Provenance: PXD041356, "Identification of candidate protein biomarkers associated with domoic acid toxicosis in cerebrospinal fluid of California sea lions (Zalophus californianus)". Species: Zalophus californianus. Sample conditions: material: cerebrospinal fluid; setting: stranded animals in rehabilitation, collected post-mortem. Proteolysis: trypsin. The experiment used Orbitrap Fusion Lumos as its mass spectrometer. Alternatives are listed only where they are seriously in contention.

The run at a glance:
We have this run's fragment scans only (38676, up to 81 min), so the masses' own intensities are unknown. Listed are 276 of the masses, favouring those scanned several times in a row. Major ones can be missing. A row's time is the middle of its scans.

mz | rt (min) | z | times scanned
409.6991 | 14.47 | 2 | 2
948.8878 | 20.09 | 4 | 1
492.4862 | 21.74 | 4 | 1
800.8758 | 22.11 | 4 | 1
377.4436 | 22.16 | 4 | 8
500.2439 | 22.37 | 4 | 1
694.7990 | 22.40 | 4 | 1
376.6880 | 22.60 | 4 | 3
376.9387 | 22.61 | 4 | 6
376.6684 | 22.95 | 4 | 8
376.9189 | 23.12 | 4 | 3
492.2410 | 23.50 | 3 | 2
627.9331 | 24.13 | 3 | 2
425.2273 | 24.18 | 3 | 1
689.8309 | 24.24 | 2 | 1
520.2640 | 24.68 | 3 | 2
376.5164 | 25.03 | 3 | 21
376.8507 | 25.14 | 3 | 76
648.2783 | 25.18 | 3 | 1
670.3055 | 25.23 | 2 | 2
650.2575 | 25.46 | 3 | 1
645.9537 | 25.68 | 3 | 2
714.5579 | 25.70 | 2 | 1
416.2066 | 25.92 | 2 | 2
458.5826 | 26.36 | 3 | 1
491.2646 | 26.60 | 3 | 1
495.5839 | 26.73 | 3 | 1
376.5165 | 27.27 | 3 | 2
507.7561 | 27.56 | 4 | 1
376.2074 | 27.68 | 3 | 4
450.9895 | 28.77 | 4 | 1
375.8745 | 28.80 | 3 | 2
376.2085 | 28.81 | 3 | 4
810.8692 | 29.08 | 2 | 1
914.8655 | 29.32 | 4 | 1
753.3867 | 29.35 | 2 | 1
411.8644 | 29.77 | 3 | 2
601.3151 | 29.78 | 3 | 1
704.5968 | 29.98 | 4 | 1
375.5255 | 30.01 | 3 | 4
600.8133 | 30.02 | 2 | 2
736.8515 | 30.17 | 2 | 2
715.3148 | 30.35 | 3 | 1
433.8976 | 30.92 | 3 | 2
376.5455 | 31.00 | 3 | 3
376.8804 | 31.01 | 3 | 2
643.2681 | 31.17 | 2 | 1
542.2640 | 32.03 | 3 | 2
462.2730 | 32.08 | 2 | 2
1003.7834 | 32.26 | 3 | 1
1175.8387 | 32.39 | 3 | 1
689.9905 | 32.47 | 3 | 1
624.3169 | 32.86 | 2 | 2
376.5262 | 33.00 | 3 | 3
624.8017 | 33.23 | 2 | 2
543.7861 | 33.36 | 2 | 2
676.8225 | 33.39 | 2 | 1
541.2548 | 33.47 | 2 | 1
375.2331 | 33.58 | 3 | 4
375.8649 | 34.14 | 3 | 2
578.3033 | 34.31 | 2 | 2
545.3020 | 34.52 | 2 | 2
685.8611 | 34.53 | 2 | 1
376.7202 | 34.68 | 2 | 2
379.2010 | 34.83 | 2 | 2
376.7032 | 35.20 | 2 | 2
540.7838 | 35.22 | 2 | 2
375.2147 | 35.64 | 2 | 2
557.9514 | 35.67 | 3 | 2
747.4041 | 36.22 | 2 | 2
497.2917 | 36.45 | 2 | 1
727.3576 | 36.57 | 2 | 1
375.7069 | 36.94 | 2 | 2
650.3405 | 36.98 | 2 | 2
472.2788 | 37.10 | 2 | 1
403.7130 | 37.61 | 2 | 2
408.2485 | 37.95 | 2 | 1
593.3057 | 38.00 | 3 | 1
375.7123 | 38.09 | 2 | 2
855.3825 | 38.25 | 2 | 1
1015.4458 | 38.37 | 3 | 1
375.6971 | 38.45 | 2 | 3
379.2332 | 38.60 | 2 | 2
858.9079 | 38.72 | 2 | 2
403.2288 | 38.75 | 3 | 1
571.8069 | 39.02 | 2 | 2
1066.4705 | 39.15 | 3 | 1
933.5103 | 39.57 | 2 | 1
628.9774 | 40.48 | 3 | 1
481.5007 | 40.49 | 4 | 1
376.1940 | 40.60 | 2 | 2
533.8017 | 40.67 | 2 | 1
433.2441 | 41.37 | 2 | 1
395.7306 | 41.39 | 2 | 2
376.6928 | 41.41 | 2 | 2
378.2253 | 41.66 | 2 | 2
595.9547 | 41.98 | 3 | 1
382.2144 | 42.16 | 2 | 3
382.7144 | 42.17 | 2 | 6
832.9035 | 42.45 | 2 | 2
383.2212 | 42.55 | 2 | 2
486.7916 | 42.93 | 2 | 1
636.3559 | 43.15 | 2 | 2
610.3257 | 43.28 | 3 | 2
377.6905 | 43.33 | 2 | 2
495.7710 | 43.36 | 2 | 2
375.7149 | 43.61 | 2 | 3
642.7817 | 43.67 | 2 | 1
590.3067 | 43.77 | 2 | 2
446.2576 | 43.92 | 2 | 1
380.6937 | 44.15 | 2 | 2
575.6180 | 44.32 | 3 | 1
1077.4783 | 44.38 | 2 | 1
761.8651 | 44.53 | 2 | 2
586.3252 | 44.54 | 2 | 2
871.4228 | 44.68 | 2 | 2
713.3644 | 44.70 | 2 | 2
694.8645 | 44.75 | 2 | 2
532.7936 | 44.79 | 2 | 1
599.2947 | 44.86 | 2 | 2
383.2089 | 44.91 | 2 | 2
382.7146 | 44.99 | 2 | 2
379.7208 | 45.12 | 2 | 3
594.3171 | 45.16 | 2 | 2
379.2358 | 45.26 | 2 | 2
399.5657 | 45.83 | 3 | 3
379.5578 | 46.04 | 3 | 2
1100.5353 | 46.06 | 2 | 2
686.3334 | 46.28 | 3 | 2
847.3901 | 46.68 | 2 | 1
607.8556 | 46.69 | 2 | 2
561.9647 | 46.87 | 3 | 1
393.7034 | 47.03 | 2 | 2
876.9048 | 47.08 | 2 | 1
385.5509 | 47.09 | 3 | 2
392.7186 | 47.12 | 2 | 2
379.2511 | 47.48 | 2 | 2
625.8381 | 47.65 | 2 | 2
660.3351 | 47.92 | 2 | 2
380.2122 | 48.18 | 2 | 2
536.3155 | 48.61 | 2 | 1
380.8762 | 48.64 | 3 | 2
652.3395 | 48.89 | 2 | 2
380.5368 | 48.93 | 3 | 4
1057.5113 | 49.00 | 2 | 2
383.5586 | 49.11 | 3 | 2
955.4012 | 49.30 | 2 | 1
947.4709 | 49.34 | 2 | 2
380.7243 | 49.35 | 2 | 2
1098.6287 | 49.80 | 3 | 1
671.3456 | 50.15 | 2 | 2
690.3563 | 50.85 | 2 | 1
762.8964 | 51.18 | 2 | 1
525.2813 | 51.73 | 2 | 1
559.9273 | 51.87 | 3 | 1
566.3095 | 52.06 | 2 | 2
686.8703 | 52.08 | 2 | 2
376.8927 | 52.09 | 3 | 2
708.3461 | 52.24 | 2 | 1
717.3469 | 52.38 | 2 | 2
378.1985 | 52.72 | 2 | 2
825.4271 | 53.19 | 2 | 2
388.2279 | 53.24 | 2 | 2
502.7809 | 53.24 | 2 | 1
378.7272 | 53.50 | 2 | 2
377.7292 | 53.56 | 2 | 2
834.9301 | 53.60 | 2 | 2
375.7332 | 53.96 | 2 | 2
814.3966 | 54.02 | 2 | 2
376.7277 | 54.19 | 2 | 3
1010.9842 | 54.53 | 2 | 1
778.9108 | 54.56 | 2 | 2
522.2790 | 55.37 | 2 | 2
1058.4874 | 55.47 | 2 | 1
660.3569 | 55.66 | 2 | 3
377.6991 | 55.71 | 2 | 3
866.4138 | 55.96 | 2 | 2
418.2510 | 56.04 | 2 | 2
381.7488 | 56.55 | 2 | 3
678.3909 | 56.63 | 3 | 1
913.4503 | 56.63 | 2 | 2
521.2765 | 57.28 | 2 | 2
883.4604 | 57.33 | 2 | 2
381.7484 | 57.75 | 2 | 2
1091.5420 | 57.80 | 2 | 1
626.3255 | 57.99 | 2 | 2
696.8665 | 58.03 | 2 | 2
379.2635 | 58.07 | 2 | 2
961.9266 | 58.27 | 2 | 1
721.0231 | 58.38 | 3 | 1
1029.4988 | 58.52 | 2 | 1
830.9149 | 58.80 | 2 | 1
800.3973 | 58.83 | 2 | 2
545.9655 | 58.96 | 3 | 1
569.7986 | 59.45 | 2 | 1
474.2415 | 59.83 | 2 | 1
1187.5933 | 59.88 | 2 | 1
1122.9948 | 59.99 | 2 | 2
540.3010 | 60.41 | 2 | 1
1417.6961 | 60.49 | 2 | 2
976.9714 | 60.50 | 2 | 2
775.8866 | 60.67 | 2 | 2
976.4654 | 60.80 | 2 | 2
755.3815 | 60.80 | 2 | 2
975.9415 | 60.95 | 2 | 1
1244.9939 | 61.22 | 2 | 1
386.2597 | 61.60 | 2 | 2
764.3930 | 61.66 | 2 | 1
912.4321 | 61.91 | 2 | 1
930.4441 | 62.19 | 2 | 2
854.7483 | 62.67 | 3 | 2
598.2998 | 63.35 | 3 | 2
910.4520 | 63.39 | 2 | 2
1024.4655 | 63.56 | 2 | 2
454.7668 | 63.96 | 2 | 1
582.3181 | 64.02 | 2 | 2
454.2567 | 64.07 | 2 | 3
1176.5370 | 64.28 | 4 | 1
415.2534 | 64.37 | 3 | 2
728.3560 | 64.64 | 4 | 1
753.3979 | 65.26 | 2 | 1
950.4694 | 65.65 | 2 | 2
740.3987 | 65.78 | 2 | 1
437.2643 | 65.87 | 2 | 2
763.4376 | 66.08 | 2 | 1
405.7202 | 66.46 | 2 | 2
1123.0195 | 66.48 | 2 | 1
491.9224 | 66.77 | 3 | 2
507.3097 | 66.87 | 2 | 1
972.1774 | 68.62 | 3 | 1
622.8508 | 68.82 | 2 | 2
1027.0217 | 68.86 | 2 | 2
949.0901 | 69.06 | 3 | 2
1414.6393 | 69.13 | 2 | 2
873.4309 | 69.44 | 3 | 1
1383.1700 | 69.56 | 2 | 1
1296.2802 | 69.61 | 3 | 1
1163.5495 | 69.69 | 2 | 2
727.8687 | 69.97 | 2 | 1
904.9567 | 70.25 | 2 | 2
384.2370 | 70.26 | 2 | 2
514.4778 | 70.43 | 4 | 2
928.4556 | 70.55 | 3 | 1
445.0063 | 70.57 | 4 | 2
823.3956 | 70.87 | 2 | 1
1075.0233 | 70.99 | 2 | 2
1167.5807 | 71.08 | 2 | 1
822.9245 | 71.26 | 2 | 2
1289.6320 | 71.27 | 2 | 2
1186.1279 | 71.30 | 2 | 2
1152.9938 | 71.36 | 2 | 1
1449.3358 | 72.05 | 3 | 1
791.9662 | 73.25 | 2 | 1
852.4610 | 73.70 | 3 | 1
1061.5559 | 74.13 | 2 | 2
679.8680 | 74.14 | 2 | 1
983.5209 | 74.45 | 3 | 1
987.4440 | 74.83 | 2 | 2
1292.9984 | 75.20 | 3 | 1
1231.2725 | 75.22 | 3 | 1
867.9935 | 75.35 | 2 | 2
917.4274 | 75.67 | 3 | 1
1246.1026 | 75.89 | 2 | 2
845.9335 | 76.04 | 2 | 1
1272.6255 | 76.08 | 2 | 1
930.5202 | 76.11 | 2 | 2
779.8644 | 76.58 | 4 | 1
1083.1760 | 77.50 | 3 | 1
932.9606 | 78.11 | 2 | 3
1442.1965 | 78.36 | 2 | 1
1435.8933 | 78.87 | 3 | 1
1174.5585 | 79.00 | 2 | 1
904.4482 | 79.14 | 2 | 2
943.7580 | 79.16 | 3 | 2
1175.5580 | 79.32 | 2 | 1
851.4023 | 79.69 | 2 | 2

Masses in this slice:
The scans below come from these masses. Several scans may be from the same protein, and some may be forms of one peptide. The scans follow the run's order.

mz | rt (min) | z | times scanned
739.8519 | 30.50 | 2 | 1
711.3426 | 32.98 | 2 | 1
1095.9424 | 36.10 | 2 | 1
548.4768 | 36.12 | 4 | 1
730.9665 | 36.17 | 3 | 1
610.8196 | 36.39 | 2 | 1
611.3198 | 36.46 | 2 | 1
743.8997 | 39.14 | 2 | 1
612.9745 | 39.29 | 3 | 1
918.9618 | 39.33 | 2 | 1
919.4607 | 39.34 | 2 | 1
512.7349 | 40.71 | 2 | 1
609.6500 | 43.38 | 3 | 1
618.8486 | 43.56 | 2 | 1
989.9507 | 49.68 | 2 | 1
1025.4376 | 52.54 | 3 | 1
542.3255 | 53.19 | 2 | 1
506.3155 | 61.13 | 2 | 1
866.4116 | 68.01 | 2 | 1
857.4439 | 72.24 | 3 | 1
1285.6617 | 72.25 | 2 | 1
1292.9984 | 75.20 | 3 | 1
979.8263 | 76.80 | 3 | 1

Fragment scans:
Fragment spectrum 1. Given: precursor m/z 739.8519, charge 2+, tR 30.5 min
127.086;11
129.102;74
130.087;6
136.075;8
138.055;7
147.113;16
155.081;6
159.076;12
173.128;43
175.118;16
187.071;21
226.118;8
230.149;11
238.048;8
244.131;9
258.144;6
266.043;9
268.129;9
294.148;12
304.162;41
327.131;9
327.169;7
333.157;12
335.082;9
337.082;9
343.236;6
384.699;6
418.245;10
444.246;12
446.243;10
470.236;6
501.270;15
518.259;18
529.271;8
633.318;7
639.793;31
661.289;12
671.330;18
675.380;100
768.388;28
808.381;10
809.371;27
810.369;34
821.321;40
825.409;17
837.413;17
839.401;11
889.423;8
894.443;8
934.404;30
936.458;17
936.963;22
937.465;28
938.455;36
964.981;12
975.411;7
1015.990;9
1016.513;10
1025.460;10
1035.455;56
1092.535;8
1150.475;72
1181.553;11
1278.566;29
Best hit: SIKDTIC(cam)NQDER, 99%
From: Coronin (CORO1C, A0A6J2BQ99)
Ion assignments: 173.128 is a2+, 175.118 is y1+, 304.162 is y2+, 444.246 is b4+, 639.793 is y10++, 661.289 is y5+, 821.321 is y6+, 934.404 is y7+, 1035.455 is y8+, 1150.475 is y9+, 1278.566 is y10+

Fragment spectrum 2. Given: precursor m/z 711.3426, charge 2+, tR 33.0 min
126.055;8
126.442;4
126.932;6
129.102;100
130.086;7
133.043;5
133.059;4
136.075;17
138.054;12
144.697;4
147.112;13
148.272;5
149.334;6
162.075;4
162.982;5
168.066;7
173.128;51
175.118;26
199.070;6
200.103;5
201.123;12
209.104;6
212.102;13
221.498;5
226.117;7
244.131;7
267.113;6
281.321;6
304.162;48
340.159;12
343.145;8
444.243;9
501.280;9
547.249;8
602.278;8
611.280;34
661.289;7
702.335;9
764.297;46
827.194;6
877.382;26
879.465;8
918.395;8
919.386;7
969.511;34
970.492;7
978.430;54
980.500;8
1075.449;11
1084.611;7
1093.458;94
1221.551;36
Against scan 1, this peptide measures about 57.02 Da lighter. The peaks in common include that scan's b4+, y1+, y2+ and y5+. Moved by the same mass: that scan's y6+ to 764.297, y7+ to 877.382, y8+ to 978.430, y9+ to 1093.458, y10+ to 1221.551.
Best hit: SIKDTICNQDER, 99%
From: Coronin (CORO1C, A0A6J2BQ99)
Ion assignments: 173.128 is a2+, 175.118 is y1+, 201.123 is b2+, 244.131 is KD internal, 304.162 is y2+, 444.243 is b4+, 547.249 is y4+, 602.278 is y10-H2O++, 611.280 is y10++, 661.289 is y5+, 702.335 is precursor-H2O++, 764.297 is y6+, 877.382 is y7+, 978.430 is y8+, 1075.449 is y9-H2O+, 1093.458 is y9+, 1221.551 is y10+

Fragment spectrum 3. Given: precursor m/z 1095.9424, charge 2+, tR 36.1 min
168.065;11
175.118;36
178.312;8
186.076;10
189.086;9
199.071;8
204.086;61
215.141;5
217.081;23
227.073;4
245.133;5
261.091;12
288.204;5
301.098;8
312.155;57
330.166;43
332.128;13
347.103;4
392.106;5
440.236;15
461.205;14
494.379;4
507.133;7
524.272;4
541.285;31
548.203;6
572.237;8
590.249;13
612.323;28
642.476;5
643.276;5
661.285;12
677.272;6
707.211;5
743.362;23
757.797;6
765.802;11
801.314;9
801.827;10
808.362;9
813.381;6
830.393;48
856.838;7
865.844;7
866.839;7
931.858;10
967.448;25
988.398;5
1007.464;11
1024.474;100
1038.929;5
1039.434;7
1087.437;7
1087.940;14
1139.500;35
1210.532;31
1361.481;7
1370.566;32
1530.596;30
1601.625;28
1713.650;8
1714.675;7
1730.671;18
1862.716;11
Best hit: DTLMEAC(cam)C(cam)ADGHSMATQHR, 99%
From: Fibulin-1 (FBLN1, A0A6J2D6K3)
Ion assignments: 175.118 is y1+, 189.086 is a2+, 199.071 is b2-H2O+, 217.081 is b2+, 245.133 is LM internal, 261.091 is ME internal, 312.155 is b3-H2O+, 330.166 is b3+, 332.128 is MEA internal, 347.103 is C(cam)AD internal, 392.106 is AC(cam)C(cam) internal, 440.236 is y3+, 461.205 is b4+, 507.133 is C(cam)C(cam)AD internal, 541.285 is y4+, 572.237 is b5-H2O+, 590.249 is b5+, 612.323 is y5+, 643.276 is b6-H2O+, 661.285 is b6+, 677.272 is y12-NH3++, 743.362 is y6+, 765.802 is y13++, 801.314 is y14++, 830.393 is y7+, 856.838 is y15-H2O++, 865.844 is y15++, 967.448 is y8+, 1024.474 is y9+, 1087.437 is precursor-NH3++, 1087.940 is precursor-NH3++ M+1, 1139.500 is y10+, 1210.532 is y11+, 1361.481 is b12+, 1370.566 is y12+, 1530.596 is y13+, 1601.625 is y14+, 1713.650 is y15-NH3+, 1730.671 is y15+

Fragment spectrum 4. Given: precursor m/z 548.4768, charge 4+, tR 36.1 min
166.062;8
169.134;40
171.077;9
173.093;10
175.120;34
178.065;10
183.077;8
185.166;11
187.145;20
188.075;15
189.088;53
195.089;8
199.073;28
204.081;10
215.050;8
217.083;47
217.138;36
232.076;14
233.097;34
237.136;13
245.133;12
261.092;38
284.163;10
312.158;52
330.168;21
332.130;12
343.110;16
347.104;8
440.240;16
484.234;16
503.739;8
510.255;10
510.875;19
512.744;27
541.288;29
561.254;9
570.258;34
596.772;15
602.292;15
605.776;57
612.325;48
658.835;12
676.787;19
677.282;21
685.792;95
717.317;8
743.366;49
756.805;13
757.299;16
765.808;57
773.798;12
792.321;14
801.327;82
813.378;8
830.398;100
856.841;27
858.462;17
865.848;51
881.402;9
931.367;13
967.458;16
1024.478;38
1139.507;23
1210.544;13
The same neutral mass as scan 3, at another charge and at about the same time. Shared peaks include scan 3's y7+, y8+, y9+, y10+, y11+, y13++, y14++ and y15++.
Best hit: DTLMEAC(cam)C(cam)ADGHSMATQHR, 99%
From: Fibulin-1 (FBLN1, A0A6J2D6K3)
Ion assignments: 173.093 is AT internal, 175.120 is y1+, 189.088 is a2+, 195.089 is GH internal, 199.073 is b2-H2O+, 204.081 is AC(cam)-CO internal, 217.083 is b2+, 217.138 is LM-CO internal, 232.076 is AC(cam) internal, 233.097 is ME-CO internal, 245.133 is LM internal, 261.092 is ME internal, 312.158 is b3-H2O+, 330.168 is b3+, 332.130 is MEA internal, 347.104 is C(cam)AD internal, 440.240 is y3+, 484.234 is y8++, 503.739 is y9-H2O++, 510.875 is y13+++, 512.744 is y9++, 541.288 is y4+, 561.254 is y10-H2O++, 570.258 is y10++, 596.772 is y11-H2O++, 605.776 is y11++, 612.325 is y5+, 676.787 is y12-H2O++, 677.282 is y12-NH3++, 685.792 is y12++, 743.366 is y6+, 756.805 is y13-H2O++, 757.299 is y13-NH3++, 765.808 is y13++, 792.321 is y14-H2O++, 801.327 is y14++, 813.378 is y7-NH3+, 830.398 is y7+, 856.841 is y15-H2O++, 865.848 is y15++, 931.367 is y16++, 967.458 is y8+, 1024.478 is y9+, 1139.507 is y10+, 1210.544 is y11+

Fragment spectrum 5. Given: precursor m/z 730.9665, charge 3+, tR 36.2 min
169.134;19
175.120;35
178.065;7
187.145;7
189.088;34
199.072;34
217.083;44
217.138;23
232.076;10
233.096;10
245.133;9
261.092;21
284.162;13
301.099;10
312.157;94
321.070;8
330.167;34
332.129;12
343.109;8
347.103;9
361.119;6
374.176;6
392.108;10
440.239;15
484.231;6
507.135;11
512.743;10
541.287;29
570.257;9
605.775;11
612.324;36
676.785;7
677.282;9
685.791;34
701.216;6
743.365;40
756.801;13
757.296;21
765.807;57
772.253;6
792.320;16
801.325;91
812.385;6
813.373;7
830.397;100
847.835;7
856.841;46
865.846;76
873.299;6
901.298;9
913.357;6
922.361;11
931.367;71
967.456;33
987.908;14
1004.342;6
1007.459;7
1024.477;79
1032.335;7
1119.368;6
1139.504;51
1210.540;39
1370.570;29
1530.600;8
Same neutral mass as scan 4, at another charge and at about the same time. Recurring here: scan 4's y10++, y11+, y11++, y12++, y13++, y14++, y15++ and y16++.
Best hit: DTLMEAC(cam)C(cam)ADGHSMATQHR, 99%
From: Fibulin-1 (FBLN1, A0A6J2D6K3)
Ion assignments: 175.120 is y1+, 189.088 is a2+, 199.072 is b2-H2O+, 217.083 is b2+, 217.138 is LM-CO internal, 232.076 is AC(cam) internal, 233.096 is ME-CO internal, 245.133 is LM internal, 261.092 is ME internal, 312.157 is b3-H2O+, 321.070 is C(cam)C(cam) internal, 330.167 is b3+, 332.129 is MEA internal, 343.109 is EAC(cam)-H2O internal, 347.103 is C(cam)AD internal, 361.119 is EAC(cam) internal, 374.176 is LME internal, 392.108 is AC(cam)C(cam) internal, 440.239 is y3+, 484.231 is y8++, 507.135 is C(cam)C(cam)AD internal, 512.743 is y9++, 541.287 is y4+, 570.257 is y10++, 605.775 is y11++, 612.324 is y5+, 676.785 is y12-H2O++, 677.282 is y12-NH3++, 685.791 is y12++, 743.365 is y6+, 756.801 is y13-H2O++, 757.296 is y13-NH3++, 765.807 is y13++, 792.320 is y14-H2O++, 801.325 is y14++, 812.385 is y7-H2O+, 813.373 is y7-NH3+, 830.397 is y7+, 856.841 is y15-H2O++, 865.846 is y15++, 922.361 is y16-H2O++, 931.367 is y16++, 967.456 is y8+, 987.908 is y17++, 1007.459 is y9-NH3+, 1024.477 is y9+, 1139.504 is y10+, 1210.540 is y11+, 1370.570 is y12+, 1530.600 is y13+

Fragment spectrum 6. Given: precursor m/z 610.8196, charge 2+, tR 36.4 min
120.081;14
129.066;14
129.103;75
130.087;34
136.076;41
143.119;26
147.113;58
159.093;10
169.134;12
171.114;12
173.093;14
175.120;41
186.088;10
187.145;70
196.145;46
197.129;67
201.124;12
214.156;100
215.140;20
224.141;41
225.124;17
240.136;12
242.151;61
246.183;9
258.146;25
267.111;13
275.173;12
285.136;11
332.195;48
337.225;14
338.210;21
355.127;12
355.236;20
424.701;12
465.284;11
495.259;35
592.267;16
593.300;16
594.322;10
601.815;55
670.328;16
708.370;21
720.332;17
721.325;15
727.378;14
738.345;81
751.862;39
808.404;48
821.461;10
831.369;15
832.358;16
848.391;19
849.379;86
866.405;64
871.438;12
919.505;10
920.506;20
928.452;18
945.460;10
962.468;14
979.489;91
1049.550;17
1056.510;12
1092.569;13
Best hit: QLLQENYGQK, 99%
From: Farnesyl pyrophosphate synthase (FDPS, A0A6J2EBL8)
Ion assignments: 129.103 is y1-H2O+, 130.087 is y1-NH3+, 136.076 is imm Y, 147.113 is y1+, 186.088 is GQ internal, 214.156 is a2+, 224.141 is b2-H2O+, 225.124 is b2-NH3+, 242.151 is b2+, 258.146 is y2-NH3+, 275.173 is y2+, 332.195 is y3+, 337.225 is b3-H2O+, 338.210 is b3-NH3+, 355.236 is b3+, 424.701 is y7-H2O++, 465.284 is b4-H2O+, 495.259 is y4+, 594.322 is b5-H2O+, 601.815 is precursor-H2O++, 708.370 is b6-H2O+, 720.332 is y6-H2O+, 721.325 is y6-NH3+, 738.345 is y6+, 848.391 is y7-H2O+, 849.379 is y7-NH3+, 866.405 is y7+, 871.438 is b7-H2O+, 928.452 is b8-H2O+, 962.468 is y8-NH3+, 979.489 is y8+, 1056.510 is b9-H2O+, 1092.569 is y9+

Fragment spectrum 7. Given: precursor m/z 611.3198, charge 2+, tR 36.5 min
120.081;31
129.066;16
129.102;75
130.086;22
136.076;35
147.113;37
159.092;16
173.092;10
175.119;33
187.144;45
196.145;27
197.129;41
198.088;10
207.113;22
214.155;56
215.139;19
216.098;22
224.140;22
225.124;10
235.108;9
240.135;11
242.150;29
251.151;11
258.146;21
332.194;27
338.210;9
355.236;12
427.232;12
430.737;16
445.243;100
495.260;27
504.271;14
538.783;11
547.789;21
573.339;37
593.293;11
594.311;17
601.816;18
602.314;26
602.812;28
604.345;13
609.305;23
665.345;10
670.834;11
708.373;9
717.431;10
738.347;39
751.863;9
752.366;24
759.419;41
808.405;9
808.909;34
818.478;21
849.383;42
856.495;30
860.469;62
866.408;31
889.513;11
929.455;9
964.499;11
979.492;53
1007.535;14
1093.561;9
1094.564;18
Best hit: QLLQENYGQK isolated at M+1, 99%
From: Farnesyl pyrophosphate synthase (FDPS, A0A6J2EBL8)
Ion assignments: 129.102 is y1-H2O+, 130.086 is y1-NH3+, 136.076 is imm Y, 147.113 is y1+, 214.155 is a2+, 224.140 is b2-H2O+, 225.124 is b2-NH3+, 242.150 is b2+, 258.146 is y2-NH3+, 332.194 is y3+, 338.210 is b3-NH3+, 355.236 is b3+, 495.260 is y4+, 601.816 is precursor-H2O++, 602.314 is precursor-NH3++, 602.812 is precursor-NH3++ M+1, 609.305 is y5+, 708.373 is b6-H2O+, 738.347 is y6+, 849.383 is y7-NH3+, 866.408 is y7+, 979.492 is y8+

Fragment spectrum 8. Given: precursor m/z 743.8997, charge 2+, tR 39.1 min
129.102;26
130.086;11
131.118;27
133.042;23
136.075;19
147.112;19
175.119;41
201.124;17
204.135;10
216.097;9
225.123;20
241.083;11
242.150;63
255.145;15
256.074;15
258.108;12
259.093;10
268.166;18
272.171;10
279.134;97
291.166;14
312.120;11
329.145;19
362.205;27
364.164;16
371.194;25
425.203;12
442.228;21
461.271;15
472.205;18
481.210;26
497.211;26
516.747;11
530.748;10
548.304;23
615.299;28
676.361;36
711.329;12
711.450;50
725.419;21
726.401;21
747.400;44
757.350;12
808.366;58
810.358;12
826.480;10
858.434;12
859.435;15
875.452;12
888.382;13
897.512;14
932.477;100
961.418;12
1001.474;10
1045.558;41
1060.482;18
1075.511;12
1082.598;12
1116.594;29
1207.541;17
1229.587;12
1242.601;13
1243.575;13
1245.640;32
Best hit: LQEALGQAGASVAGSK, 99%
From: Tyrosine-protein phosphatase non-receptor type 23 (PTPN23, A0A6J2C8X1)
Ion assignments: 129.102 is y1-H2O+, 130.086 is y1-NH3+, 147.112 is y1+, 216.097 is GAS internal, 225.123 is b2-NH3+, 242.150 is b2+, 291.166 is y3+, 329.145 is QEA internal, 362.205 is y4+, 371.194 is b3+, 425.203 is b4-NH3+, 442.228 is b4+, 461.271 is y5+, 548.304 is y6+, 676.361 is y8+, 747.400 is y9+, 858.434 is y10-NH3+, 875.452 is y10+, 932.477 is y11+, 1045.558 is y12+, 1116.594 is y13+, 1245.640 is y14+

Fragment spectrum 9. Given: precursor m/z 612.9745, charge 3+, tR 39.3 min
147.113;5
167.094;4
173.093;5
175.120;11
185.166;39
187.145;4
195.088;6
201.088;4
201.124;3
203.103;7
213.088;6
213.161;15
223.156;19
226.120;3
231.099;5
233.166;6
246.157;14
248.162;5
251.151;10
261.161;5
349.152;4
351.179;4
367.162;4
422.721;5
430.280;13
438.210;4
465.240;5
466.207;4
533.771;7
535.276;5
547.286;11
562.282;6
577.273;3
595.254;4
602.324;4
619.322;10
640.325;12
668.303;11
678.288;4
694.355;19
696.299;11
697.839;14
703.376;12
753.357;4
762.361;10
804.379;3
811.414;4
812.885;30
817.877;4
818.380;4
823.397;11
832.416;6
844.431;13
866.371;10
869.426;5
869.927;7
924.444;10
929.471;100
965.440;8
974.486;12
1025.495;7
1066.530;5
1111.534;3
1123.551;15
Best hit: VLTEDGVGHPETGDAIAR, 99%
From: Farnesyl pyrophosphate synthase (FDPS, A0A6J2EBL8)
Ion assignments: 167.094 is GH-CO internal, 175.120 is y1+, 185.166 is a2+, 195.088 is GH internal, 203.103 is TE-CO internal, 213.088 is TE-H2O internal, 213.161 is b2+, 231.099 is TE internal, 246.157 is y2+, 351.179 is GVGH internal, 430.280 is y4+, 465.240 is y9++, 533.771 is y10++, 562.282 is y11++, 602.324 is y6+, 640.325 is y13++, 697.839 is y14++, 703.376 is y7+, 753.357 is y15-H2O++, 762.361 is y15++, 804.379 is y16-NH3++, 812.885 is y16++, 832.416 is y8+, 869.426 is y17++, 869.927 is y17++ M+1, 929.471 is y9+, 1066.530 is y10+, 1123.551 is y11+

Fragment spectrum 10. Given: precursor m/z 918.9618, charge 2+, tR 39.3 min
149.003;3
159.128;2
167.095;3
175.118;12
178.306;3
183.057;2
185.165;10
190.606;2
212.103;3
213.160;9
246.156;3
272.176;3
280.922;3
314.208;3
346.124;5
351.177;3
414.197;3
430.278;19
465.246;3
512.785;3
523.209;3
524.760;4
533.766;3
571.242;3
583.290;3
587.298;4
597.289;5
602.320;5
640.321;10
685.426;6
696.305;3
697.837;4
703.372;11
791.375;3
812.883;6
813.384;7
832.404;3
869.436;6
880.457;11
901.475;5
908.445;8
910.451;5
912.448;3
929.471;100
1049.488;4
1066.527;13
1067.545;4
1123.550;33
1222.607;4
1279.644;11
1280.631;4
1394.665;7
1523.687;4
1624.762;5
The same neutral mass as scan 9, at another charge and at about the same time. Shared peaks include that scan's y9++, y10+, y10++, y11+, y13++, y14++, y16++ and y17++.
Best hit: VLTEDGVGHPETGDAIAR, 99%
From: Farnesyl pyrophosphate synthase (FDPS, A0A6J2EBL8)
Ion assignments: 175.118 is y1+, 185.165 is a2+, 213.160 is b2+, 246.156 is y2+, 314.208 is b3+, 346.124 is TED internal, 351.177 is GVGH internal, 430.278 is y4+, 465.246 is y9++, 524.760 is y10-H2O++, 533.766 is y10++, 597.289 is b6-H2O+, 602.320 is y6+, 640.321 is y13++, 697.837 is y14++, 703.372 is y7+, 812.883 is y16++, 813.384 is y16++ M+1, 832.404 is y8+, 869.436 is y17++, 880.457 is a9+, 908.445 is b9+, 910.451 is precursor-NH3++, 912.448 is y9-NH3+, 929.471 is y9+, 1049.488 is y10-NH3+, 1066.527 is y10+, 1123.550 is y11+, 1222.607 is y12+, 1279.644 is y13+, 1394.665 is y14+, 1523.687 is y15+, 1624.762 is y16+

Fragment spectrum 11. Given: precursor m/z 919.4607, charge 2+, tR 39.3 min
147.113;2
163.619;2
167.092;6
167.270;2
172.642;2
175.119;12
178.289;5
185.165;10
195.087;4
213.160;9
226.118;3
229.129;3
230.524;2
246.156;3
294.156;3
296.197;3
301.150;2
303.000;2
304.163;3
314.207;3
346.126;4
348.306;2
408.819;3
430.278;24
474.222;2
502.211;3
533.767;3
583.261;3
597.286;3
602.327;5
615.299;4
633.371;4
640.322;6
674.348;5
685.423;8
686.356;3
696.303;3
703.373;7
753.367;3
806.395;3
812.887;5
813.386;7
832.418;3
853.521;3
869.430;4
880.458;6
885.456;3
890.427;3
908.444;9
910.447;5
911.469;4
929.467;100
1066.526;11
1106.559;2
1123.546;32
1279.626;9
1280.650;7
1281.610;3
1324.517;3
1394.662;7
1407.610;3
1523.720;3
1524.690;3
Best hit: VLTEDGVGHPETGDAIAR isolated at M+1, 99%
From: Farnesyl pyrophosphate synthase (FDPS, A0A6J2EBL8)
Ion assignments: 167.092 is GH-CO internal, 175.119 is y1+, 185.165 is a2+, 195.087 is GH internal, 213.160 is b2+, 229.129 is y2-NH3+, 246.156 is y2+, 294.156 is VGH internal, 296.197 is b3-H2O+, 314.207 is b3+, 346.126 is TED internal, 430.278 is y4+, 533.767 is y10++, 597.286 is b6-H2O+, 602.327 is y6+, 615.299 is b6+, 640.322 is y13++, 703.373 is y7+, 812.887 is y16++, 813.386 is y16++ M+1, 832.418 is y8+, 869.430 is y17++, 890.427 is b9-H2O+, 908.444 is b9+, 910.447 is precursor-NH3++, 929.467 is y9+, 1066.526 is y10+, 1123.546 is y11+, 1279.626 is y13+, 1394.662 is y14+, 1523.720 is y15+

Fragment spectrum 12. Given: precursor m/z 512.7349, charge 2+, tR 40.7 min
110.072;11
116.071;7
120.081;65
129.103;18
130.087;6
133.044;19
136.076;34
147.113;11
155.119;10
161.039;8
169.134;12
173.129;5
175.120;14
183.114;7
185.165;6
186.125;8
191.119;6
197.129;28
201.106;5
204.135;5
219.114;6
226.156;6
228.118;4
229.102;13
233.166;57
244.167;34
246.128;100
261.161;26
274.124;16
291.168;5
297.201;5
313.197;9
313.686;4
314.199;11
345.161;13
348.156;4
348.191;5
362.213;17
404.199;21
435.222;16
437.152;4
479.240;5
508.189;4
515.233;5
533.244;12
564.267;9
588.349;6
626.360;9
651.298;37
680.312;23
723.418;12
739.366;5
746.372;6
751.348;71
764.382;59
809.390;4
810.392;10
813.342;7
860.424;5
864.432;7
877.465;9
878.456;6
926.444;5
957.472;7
Best hit: C(cam)LAFEC(cam)PK, 99%
From: Fibulin-1 (FBLN1, A0A6J2D6K3)
Ion assignments: 120.081 is imm F, 129.103 is y1-H2O+, 130.087 is y1-NH3+, 133.044 is a1+, 147.113 is y1+, 191.119 is AF-CO internal, 219.114 is AF internal, 226.156 is y2-H2O+, 244.167 is y2+, 246.128 is a2+, 274.124 is b2+, 345.161 is b3+, 348.156 is AFE internal, 404.199 is y3+, 437.152 is FEC(cam) internal, 508.189 is AFEC(cam) internal, 515.233 is y4-H2O+, 533.244 is y4+, 680.312 is y5+, 751.348 is y6+, 864.432 is y7+

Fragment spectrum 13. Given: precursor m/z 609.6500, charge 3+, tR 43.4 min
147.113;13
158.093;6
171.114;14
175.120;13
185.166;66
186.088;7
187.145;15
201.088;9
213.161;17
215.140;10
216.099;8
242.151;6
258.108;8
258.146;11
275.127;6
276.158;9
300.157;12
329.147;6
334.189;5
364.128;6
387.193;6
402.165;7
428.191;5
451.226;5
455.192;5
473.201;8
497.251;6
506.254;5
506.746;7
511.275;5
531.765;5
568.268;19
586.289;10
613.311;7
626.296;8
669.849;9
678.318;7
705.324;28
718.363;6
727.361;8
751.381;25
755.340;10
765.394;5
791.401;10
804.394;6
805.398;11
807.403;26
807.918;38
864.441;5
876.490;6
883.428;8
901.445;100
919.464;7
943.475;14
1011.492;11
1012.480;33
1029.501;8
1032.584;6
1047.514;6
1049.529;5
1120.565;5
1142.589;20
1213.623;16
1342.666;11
Best hit: VLGSQEALQPVHYEEK, 99%
From: Amine oxidase (LOC113930699, A0A6J2EAG7)
Ion assignments: 147.113 is y1+, 171.114 is LG internal, 185.166 is a2+, 213.161 is b2+, 216.099 is SQ internal, 242.151 is LQ internal, 258.108 is QE internal, 258.146 is y2-H2O+, 276.158 is y2+, 329.147 is QEA internal, 334.189 is PVH internal, 387.193 is y3-H2O+, 402.165 is GSQE internal, 451.226 is y7++, 497.251 is PVHY internal, 506.254 is y8-H2O++, 506.746 is y8-NH3++, 568.268 is y4+, 626.296 is PVHYE internal, 705.324 is y5+, 727.361 is y12-NH3++, 755.340 is PVHYEE internal, 804.394 is y6+, 864.441 is y15++, 883.428 is y7-H2O+, 901.445 is y7+, 1011.492 is y8-H2O+, 1012.480 is y8-NH3+, 1029.501 is y8+, 1142.589 is y9+, 1213.623 is y10+, 1342.666 is y11+
Likely interfering peptide: EAVQLMAEAEK/2 at m/z 609.81, with 201.088 is b2+, 300.157 is b3+, 678.318 is y6+, 791.401 is y7+, 919.464 is y8+

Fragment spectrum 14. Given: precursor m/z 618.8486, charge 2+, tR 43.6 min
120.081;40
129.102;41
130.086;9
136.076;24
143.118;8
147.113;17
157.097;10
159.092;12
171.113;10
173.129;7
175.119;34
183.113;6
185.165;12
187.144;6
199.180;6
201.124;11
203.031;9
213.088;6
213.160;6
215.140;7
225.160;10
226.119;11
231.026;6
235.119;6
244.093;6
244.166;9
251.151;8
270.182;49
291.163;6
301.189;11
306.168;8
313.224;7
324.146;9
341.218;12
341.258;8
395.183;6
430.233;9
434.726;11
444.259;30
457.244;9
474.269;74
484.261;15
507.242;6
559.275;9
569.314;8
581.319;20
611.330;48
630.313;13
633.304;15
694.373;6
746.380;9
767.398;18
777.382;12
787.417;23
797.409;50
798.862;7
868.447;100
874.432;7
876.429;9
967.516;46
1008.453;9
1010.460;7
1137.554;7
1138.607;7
Best hit: VGIVAWHPTTR, 95%
From: Coronin (CORO1C, A0A6J2BQ99)
Ion assignments: 129.102 is a2+, 143.118 is GI-CO internal, 157.097 is b2+, 159.092 is imm W, 171.113 is GI internal, 175.119 is y1+, 185.165 is IV-CO internal, 213.160 is IV internal, 235.119 is HP internal, 270.182 is b3+, 306.168 is y5++, 324.146 is WH internal, 341.218 is GIVA internal, 395.183 is AWH internal, 434.726 is y7++, 457.244 is y4-NH3+, 474.269 is y4+, 484.261 is y8++, 569.314 is y10++, 611.330 is y5+, 797.409 is y6+, 868.447 is y7+, 967.516 is y8+

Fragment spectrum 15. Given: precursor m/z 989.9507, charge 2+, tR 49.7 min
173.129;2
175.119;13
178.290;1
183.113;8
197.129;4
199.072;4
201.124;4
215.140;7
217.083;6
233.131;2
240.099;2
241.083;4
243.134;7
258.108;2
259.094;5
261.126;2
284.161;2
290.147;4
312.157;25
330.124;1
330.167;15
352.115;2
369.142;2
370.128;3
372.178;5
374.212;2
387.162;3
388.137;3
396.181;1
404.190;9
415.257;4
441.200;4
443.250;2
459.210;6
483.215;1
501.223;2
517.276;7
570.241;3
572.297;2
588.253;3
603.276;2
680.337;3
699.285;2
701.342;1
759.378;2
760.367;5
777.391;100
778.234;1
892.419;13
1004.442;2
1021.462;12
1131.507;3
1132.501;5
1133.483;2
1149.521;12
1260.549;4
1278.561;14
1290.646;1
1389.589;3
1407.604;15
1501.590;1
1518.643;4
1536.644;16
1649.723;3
Best hit: ISEIEEEQEDPYLNDR, 99%
From: Fibulin-1 (FBLN1, A0A6J2D6K3)
Ion assignments: 173.129 is a2+, 175.119 is y1+, 183.113 is b2-H2O+, 199.072 is SE-H2O internal, 201.124 is b2+, 215.140 is EI-CO internal, 217.083 is SE internal, 233.131 is PY-CO internal, 240.099 is EQ-H2O internal, 241.083 is EE-H2O internal, 243.134 is EI internal, 258.108 is EQ internal, 259.094 is EE internal, 261.126 is PY internal, 290.147 is y2+, 312.157 is b3-H2O+, 330.167 is b3+, 370.128 is EEE-H2O internal, 372.178 is EIE internal, 374.212 is PYL internal, 387.162 is y3-NH3+, 388.137 is EEE internal, 404.190 is y3+, 415.257 is a4+, 443.250 is b4+, 459.210 is SEIE internal, 501.223 is EIEE internal, 517.276 is y4+, 572.297 is b5+, 603.276 is PYLND internal, 680.337 is y5+, 701.342 is b6+, 759.378 is y6-H2O+, 760.367 is y6-NH3+, 777.391 is y6+, 892.419 is y7+, 1004.442 is y8-NH3+, 1021.462 is y8+, 1131.507 is y9-H2O+, 1132.501 is y9-NH3+, 1149.521 is y9+, 1260.549 is y10-H2O+, 1278.561 is y10+, 1389.589 is y11-H2O+, 1407.604 is y11+, 1518.643 is y12-H2O+, 1536.644 is y12+, 1649.723 is y13+

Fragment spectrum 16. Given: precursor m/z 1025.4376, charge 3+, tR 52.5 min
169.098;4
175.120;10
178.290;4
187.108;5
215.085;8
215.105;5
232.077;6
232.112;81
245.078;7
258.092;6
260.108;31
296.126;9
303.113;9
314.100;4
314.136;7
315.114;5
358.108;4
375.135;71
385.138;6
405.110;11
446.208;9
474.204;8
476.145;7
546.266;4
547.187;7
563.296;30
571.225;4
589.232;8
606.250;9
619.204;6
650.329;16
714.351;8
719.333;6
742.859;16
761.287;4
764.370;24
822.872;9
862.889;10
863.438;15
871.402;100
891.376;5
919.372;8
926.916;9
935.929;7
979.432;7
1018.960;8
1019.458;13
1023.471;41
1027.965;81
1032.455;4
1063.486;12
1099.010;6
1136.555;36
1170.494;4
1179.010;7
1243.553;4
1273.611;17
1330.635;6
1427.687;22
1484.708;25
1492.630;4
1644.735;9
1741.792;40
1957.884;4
Best hit: C(cam)VDVDEC(cam)AAPSEPC(cam)GPGHLC(cam)VNSPGSFR, 99%
From: Fibulin-1 (FBLN1, A0A6J2D6K3)
Ion assignments: 169.098 is AP internal, 175.120 is y1+, 187.108 is VD-CO internal, 215.105 is VD internal, 232.077 is C(cam)A internal, 232.112 is a2+, 245.078 is DE internal, 258.092 is PC(cam) internal, 260.108 is b2+, 296.126 is PSE-H2O internal, 303.113 is C(cam)AA internal, 314.136 is PSE internal, 315.114 is PC(cam)G internal, 375.135 is b3+, 405.110 is DEC(cam) internal, 446.208 is a4+, 474.204 is b4+, 476.145 is DEC(cam)A internal, 546.266 is y5-NH3+, 563.296 is y5+, 571.225 is b5-H2O+, 589.232 is b5+, 606.250 is PC(cam)GPGH internal, 650.329 is y6+, 714.351 is y13++, 742.859 is y14++, 764.370 is y7+, 822.872 is y15++, 862.889 is y16-NH3++, 863.438 is y8+, 871.402 is y16++, 926.916 is y17-H2O++, 935.929 is y17++, 979.432 is y18++, 1018.960 is y19-H2O++, 1019.458 is y19-NH3++, 1023.471 is y9+, 1027.965 is y19++, 1063.486 is y20++, 1099.010 is y21++, 1136.555 is y10+, 1170.494 is y22-NH3++, 1179.010 is y22++, 1243.553 is y23++, 1273.611 is y11+, 1330.635 is y12+, 1427.687 is y13+, 1484.708 is y14+, 1644.735 is y15+, 1741.792 is y16+, 1957.884 is y18+

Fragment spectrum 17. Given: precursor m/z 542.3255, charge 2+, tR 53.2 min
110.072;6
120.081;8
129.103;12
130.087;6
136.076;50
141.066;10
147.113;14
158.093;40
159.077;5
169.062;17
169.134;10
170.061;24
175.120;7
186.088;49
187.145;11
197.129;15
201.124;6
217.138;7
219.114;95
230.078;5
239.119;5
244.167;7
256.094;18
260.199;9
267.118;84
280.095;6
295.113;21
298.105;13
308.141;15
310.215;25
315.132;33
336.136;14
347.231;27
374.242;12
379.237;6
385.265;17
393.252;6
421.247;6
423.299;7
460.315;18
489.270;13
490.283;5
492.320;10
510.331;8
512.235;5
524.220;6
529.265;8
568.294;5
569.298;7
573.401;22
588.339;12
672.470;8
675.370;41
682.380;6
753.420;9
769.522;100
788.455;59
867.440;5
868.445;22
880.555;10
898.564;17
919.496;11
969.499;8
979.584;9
Best hit: NAEPVLISLK, 99%
From: Coronin (CORO1C, A0A6J2BQ99)
Ion assignments: 129.103 is y1-H2O+, 130.087 is y1-NH3+, 147.113 is y1+, 158.093 is a2+, 169.062 is b2-NH3+, 186.088 is b2+, 260.199 is y2+, 298.105 is b3-NH3+, 310.215 is PVL internal, 315.132 is b3+, 347.231 is y3+, 385.265 is y7++, 423.299 is PVLI internal, 460.315 is y4+, 510.331 is PVLIS internal, 573.401 is y5+, 672.470 is y6+, 769.522 is y7+, 880.555 is y8-H2O+, 898.564 is y8+
Likely interfering peptide: YMLSVDNLK/2 at m/z 541.78, with 295.113 is b2+, 374.242 is y3+, 489.270 is y4+, 588.339 is y5+, 675.370 is y6+, 788.455 is y7+, 919.496 is y8+

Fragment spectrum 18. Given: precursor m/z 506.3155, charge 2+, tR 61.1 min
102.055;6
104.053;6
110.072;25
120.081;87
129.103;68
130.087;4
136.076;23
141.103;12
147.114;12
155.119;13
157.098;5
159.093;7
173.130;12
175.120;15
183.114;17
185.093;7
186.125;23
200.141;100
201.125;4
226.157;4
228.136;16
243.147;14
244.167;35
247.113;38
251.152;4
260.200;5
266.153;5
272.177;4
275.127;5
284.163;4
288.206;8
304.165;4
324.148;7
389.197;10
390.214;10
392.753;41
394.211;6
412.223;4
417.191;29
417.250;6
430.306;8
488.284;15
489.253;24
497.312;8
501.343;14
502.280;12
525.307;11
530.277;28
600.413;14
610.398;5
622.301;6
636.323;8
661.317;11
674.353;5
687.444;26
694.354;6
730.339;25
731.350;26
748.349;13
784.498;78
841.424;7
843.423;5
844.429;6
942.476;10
Best hit: NLPSVAGLLK, 99%
From: Amine oxidase (LOC113930699, A0A6J2EAG7)
Ion assignments: 129.103 is y1-H2O+, 130.087 is y1-NH3+, 147.114 is y1+, 200.141 is a2+, 228.136 is b2+, 260.200 is y2+, 266.153 is PSV-H2O internal, 284.163 is PSV internal, 392.753 is y8++, 394.211 is b4-H2O+, 412.223 is b4+, 430.306 is y4+, 497.312 is precursor-H2O++, 501.343 is y5+, 525.307 is PSVAGL internal, 600.413 is y6+, 687.444 is y7+, 784.498 is y8+

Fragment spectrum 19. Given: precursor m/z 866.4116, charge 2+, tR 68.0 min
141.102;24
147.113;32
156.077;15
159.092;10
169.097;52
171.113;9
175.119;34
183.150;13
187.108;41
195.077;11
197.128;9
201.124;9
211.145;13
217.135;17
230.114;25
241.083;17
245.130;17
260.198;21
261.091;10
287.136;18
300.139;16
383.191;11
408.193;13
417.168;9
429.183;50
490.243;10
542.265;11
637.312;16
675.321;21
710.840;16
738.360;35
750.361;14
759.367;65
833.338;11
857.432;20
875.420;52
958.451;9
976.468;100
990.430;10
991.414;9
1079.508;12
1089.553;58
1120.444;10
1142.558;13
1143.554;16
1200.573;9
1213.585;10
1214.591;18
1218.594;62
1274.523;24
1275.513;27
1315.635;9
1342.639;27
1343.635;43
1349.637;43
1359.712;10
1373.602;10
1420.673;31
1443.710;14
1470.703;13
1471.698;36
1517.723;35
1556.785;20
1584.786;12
Best hit: DVPAMEITHTFWER, 99%
From: Amine oxidase (LOC113930699, A0A6J2EAG7)
Ion assignments: 141.102 is PA-CO internal, 159.092 is imm W, 169.097 is PA internal, 175.119 is y1+, 187.108 is a2+, 197.128 is VP internal, 261.091 is ME internal, 287.136 is y2-NH3+, 300.139 is PAM internal, 383.191 is b4+, 429.183 is PAME internal, 490.243 is y3+, 542.265 is PAMEI internal, 637.312 is y4+, 675.321 is y10++, 710.840 is y11++, 738.360 is y5+, 750.361 is y12-H2O++, 759.367 is y12++, 875.420 is y6+, 958.451 is y7-H2O+, 976.468 is y7+, 1089.553 is y8+, 1200.573 is y9-H2O+, 1218.594 is y9+, 1349.637 is y10+, 1420.673 is y11+, 1517.723 is y12+

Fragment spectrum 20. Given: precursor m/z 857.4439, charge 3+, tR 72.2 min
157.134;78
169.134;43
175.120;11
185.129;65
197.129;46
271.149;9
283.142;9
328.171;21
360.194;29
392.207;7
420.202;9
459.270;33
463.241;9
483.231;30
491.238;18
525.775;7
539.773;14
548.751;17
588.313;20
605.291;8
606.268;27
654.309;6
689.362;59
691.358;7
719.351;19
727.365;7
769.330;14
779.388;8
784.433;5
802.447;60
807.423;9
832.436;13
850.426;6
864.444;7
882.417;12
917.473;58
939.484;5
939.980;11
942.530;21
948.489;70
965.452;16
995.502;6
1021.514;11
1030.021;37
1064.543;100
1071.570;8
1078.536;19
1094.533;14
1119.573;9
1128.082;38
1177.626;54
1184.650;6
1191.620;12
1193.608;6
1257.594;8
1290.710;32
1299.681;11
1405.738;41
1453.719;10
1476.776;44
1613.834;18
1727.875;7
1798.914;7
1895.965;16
Best hit: AIMPVYPANHADIIFDITEGNLR, 99%
From: Fibulin-1 (FBLN1, A0A6J2D6K3)
Ion assignments: 157.134 is a2+, 169.134 is PV-CO internal, 175.120 is y1+, 185.129 is b2+, 197.129 is PV internal, 283.142 is PAN internal, 328.171 is MPV internal, 360.194 is PVY internal, 420.202 is PANH internal, 459.270 is y4+, 491.238 is MPVY internal, 588.313 is y5+, 606.268 is PANHAD internal, 689.362 is y6+, 784.433 is y7-H2O+, 802.447 is y7+, 807.423 is y14++, 864.444 is y15++, 917.473 is y8+, 939.484 is b9-H2O+, 939.980 is y17-NH3++, 948.489 is y17++, 1021.514 is y18-NH3++, 1030.021 is y18++, 1064.543 is y9+, 1119.573 is y20-NH3++, 1128.082 is y20++, 1177.626 is y10+, 1193.608 is y21++, 1290.710 is y11+, 1405.738 is y12+, 1476.776 is y13+, 1613.834 is y14+, 1727.875 is y15+, 1798.914 is y16+, 1895.965 is y17+

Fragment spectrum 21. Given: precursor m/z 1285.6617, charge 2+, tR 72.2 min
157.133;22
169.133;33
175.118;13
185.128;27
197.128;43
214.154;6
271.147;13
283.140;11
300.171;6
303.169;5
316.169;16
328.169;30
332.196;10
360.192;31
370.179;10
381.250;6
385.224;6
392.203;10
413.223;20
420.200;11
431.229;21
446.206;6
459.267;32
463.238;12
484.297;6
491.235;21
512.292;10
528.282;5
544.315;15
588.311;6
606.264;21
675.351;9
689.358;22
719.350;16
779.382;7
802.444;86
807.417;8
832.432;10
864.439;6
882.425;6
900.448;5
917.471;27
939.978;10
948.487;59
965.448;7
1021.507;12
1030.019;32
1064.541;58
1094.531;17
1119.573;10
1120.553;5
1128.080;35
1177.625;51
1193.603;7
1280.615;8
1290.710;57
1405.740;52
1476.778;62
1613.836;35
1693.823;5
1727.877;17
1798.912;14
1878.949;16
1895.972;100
The same neutral mass as scan 20, at another charge and at about the same time. Shared peaks include that scan's y15+, y15++, y16+, y17+, y17++, y18++, y20++ and y21++.
Best hit: AIMPVYPANHADIIFDITEGNLR, 99%
From: Fibulin-1 (FBLN1, A0A6J2D6K3)
Ion assignments: 157.133 is a2+, 169.133 is PV-CO internal, 175.118 is y1+, 185.128 is b2+, 197.128 is PV internal, 283.140 is PAN internal, 316.169 is b3+, 328.169 is MPV internal, 360.192 is PVY internal, 385.224 is y3-NH3+, 413.223 is b4+, 420.200 is PANH internal, 431.229 is VYPA internal, 446.206 is YPAN internal, 459.267 is y4+, 484.297 is a5+, 491.235 is MPVY internal, 512.292 is b5+, 528.282 is PVYPA internal, 588.311 is y5+, 606.264 is PANHAD internal, 675.351 is b6+, 689.358 is y6+, 802.444 is y7+, 807.417 is y14++, 864.439 is y15++, 900.448 is y8-NH3+, 917.471 is y8+, 939.978 is y17-NH3++, 948.487 is y17++, 1021.507 is y18-NH3++, 1030.019 is y18++, 1064.541 is y9+, 1119.573 is y20-NH3++, 1128.080 is y20++, 1177.625 is y10+, 1193.603 is y21++, 1280.615 is b12+, 1290.710 is y11+, 1405.740 is y12+, 1476.778 is y13+, 1613.836 is y14+, 1727.877 is y15+, 1798.912 is y16+, 1878.949 is y17-NH3+, 1895.972 is y17+

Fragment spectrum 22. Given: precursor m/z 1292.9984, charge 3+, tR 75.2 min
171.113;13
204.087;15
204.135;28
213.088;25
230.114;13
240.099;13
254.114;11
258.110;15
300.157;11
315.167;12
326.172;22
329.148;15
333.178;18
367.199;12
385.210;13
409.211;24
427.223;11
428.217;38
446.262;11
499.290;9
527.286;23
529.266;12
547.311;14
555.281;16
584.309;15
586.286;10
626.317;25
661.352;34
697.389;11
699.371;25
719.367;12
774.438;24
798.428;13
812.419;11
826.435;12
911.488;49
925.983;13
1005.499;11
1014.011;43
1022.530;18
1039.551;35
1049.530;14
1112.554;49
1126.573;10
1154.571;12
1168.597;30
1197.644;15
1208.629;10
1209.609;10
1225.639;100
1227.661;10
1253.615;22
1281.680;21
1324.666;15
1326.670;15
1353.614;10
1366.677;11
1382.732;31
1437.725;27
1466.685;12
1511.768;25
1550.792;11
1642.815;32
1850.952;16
Best hit: VAEQVGIDKGDIPDLTQAPSSLMETLEQHLNTLEGK, 99%
From: Clathrin coat assembly protein AP180 (SNAP91, A0A6J2DRA1)
Ion assignments: 171.113 is b2+, 204.135 is y2+, 213.088 is PD internal, 230.114 is TQ internal, 240.099 is EQ-H2O internal, 258.110 is EQ internal, 300.157 is b3+, 315.167 is y3-H2O+, 326.172 is DIP internal, 329.148 is AEQ internal, 333.178 is y3+, 385.210 is VGID internal, 427.223 is PDLT internal, 428.217 is b4+, 446.262 is y4+, 499.290 is a5+, 527.286 is b5+, 547.311 is y5+, 555.281 is PDLTQ internal, 584.309 is b6+, 626.317 is PDLTQA internal, 661.352 is y6+, 697.389 is b7+, 719.367 is b14++, 774.438 is y7+, 812.419 is b8+, 826.435 is b16++, 911.488 is y8+, 925.983 is b18++, 1005.499 is y18-NH3++, 1014.011 is y18++, 1022.530 is y9-NH3+, 1039.551 is y9+, 1049.530 is y19++, 1112.554 is b11+, 1168.597 is y10+, 1197.644 is a12+, 1208.629 is b12-NH3+, 1225.639 is b12+, 1281.680 is y11+, 1326.670 is y24++, 1382.732 is y12+, 1437.725 is b14+, 1511.768 is y13+, 1550.792 is b15+, 1642.815 is y14+, 1850.952 is b18+

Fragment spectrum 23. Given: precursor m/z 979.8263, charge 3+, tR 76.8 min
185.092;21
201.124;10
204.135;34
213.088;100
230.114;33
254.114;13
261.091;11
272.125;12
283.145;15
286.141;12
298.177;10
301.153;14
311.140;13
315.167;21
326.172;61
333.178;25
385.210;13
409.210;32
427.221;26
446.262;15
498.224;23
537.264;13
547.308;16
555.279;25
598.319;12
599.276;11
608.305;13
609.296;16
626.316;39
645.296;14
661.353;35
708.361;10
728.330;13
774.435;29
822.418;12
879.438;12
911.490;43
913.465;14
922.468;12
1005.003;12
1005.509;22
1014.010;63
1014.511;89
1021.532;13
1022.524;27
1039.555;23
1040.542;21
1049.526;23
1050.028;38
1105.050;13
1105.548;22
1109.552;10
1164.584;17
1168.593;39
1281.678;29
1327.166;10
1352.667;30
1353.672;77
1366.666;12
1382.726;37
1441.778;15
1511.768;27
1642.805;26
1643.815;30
Relative to scan 22, this peptide measures about 939.52 Da lighter. Recurring here: scan 22's y9+, y10+, y11+, y12+, y13+, y14+, y18++ and y19++.
Best hit: GDIPDLTQAPSSLMETLEQHLNTLEGK, 99%
From: Clathrin coat assembly protein AP180 (SNAP91, A0A6J2DRA1)
Ion assignments: 185.092 is PS internal, 201.124 is SL internal, 204.135 is y2+, 213.088 is PD internal, 230.114 is TQ internal, 254.114 is PSS-H2O internal, 261.091 is ME internal, 272.125 is PSS internal, 286.141 is b3+, 301.153 is TQA internal, 315.167 is y3-H2O+, 326.172 is DIP internal, 333.178 is y3+, 385.210 is PSSL internal, 427.221 is PDLT internal, 446.262 is y4+, 498.224 is b5+, 547.308 is y5+, 555.279 is PDLTQ internal, 626.316 is PDLTQA internal, 661.353 is y6+, 774.435 is y7+, 911.490 is y8+, 913.465 is y16-NH3++, 922.468 is y25+++, 1005.003 is y18-H2O++, 1005.509 is y18-NH3++, 1014.010 is y18++, 1014.511 is y18++ M+1, 1021.532 is y9-H2O+, 1022.524 is y9-NH3+, 1039.555 is y9+, 1049.526 is y19++, 1050.028 is y19++ M+1, 1105.050 is y20-NH3++, 1105.548 is y20-NH3++ M+1, 1168.593 is y10+, 1281.678 is y11+, 1382.726 is y12+, 1511.768 is y13+, 1642.805 is y14+, 1643.815 is y14+ M+1

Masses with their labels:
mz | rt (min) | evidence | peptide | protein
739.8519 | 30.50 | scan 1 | SIKDTIC(cam)NQDER | CORO1C
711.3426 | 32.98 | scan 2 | SIKDTICNQDER | CORO1C
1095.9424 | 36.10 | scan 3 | DTLMEAC(cam)C(cam)ADGHSMATQHR | FBLN1
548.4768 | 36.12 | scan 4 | DTLMEAC(cam)C(cam)ADGHSMATQHR | FBLN1
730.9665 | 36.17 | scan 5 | DTLMEAC(cam)C(cam)ADGHSMATQHR | FBLN1
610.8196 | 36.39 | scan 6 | QLLQENYGQK | FDPS
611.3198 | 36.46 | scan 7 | QLLQENYGQK isolated at M+1 | FDPS
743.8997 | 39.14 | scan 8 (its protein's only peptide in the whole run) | LQEALGQAGASVAGSK | PTPN23 (rests on one peptide)
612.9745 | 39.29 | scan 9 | VLTEDGVGHPETGDAIAR | FDPS
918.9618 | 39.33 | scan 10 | VLTEDGVGHPETGDAIAR | FDPS
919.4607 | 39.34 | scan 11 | VLTEDGVGHPETGDAIAR isolated at M+1 | FDPS
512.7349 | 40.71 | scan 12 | C(cam)LAFEC(cam)PK | FBLN1
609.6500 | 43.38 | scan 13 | VLGSQEALQPVHYEEK | Amine oxidase (A0A6J2EAG7)
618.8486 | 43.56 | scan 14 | VGIVAWHPTTR | CORO1C
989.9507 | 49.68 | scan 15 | ISEIEEEQEDPYLNDR | FBLN1
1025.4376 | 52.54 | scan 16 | C(cam)VDVDEC(cam)AAPSEPC(cam)GPGHLC(cam)VNSPGSFR | FBLN1
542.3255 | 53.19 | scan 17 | NAEPVLISLK | CORO1C
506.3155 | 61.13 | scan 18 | NLPSVAGLLK | Amine oxidase (A0A6J2EAG7)
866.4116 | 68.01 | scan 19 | DVPAMEITHTFWER | Amine oxidase (A0A6J2EAG7)
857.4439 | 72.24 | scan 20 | AIMPVYPANHADIIFDITEGNLR | FBLN1
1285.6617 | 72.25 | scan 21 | AIMPVYPANHADIIFDITEGNLR | FBLN1
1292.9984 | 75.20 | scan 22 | VAEQVGIDKGDIPDLTQAPSSLMETLEQHLNTLEGK | SNAP91
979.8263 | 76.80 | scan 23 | GDIPDLTQAPSSLMETLEQHLNTLEGK | SNAP91

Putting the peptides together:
- Scans 1, 2, 14 and 17: 3 peptides of Coronin (CORO1C, A0A6J2BQ99). These scans cover residues 155-165, 404-413 and 472-483 of its 496 residues.
- Scans 3, 4, 5, 12, 15, 16, 20 and 21: 5 peptides of Fibulin-1 (FBLN1, A0A6J2D6K3). These scans cover residues 29-47, 166-181, 356-383, 553-560 and 622-644 of its 705 residues.
- Scans 6, 7, 9, 10 and 11: 2 peptides of Farnesyl pyrophosphate synthase (FDPS, A0A6J2EBL8). These scans cover residues 94-111 and 351-360 of its 420 residues.
- Scans 13, 18 and 19: 3 peptides of Amine oxidase (LOC113930699, A0A6J2EAG7). These scans cover residues 860-875 and 960-983 of its 1007 residues.
- Scans 22 and 23: 2 peptides of Clathrin coat assembly protein AP180 (SNAP91, A0A6J2DRA1). These scans cover residues 253-288 of its 899 residues.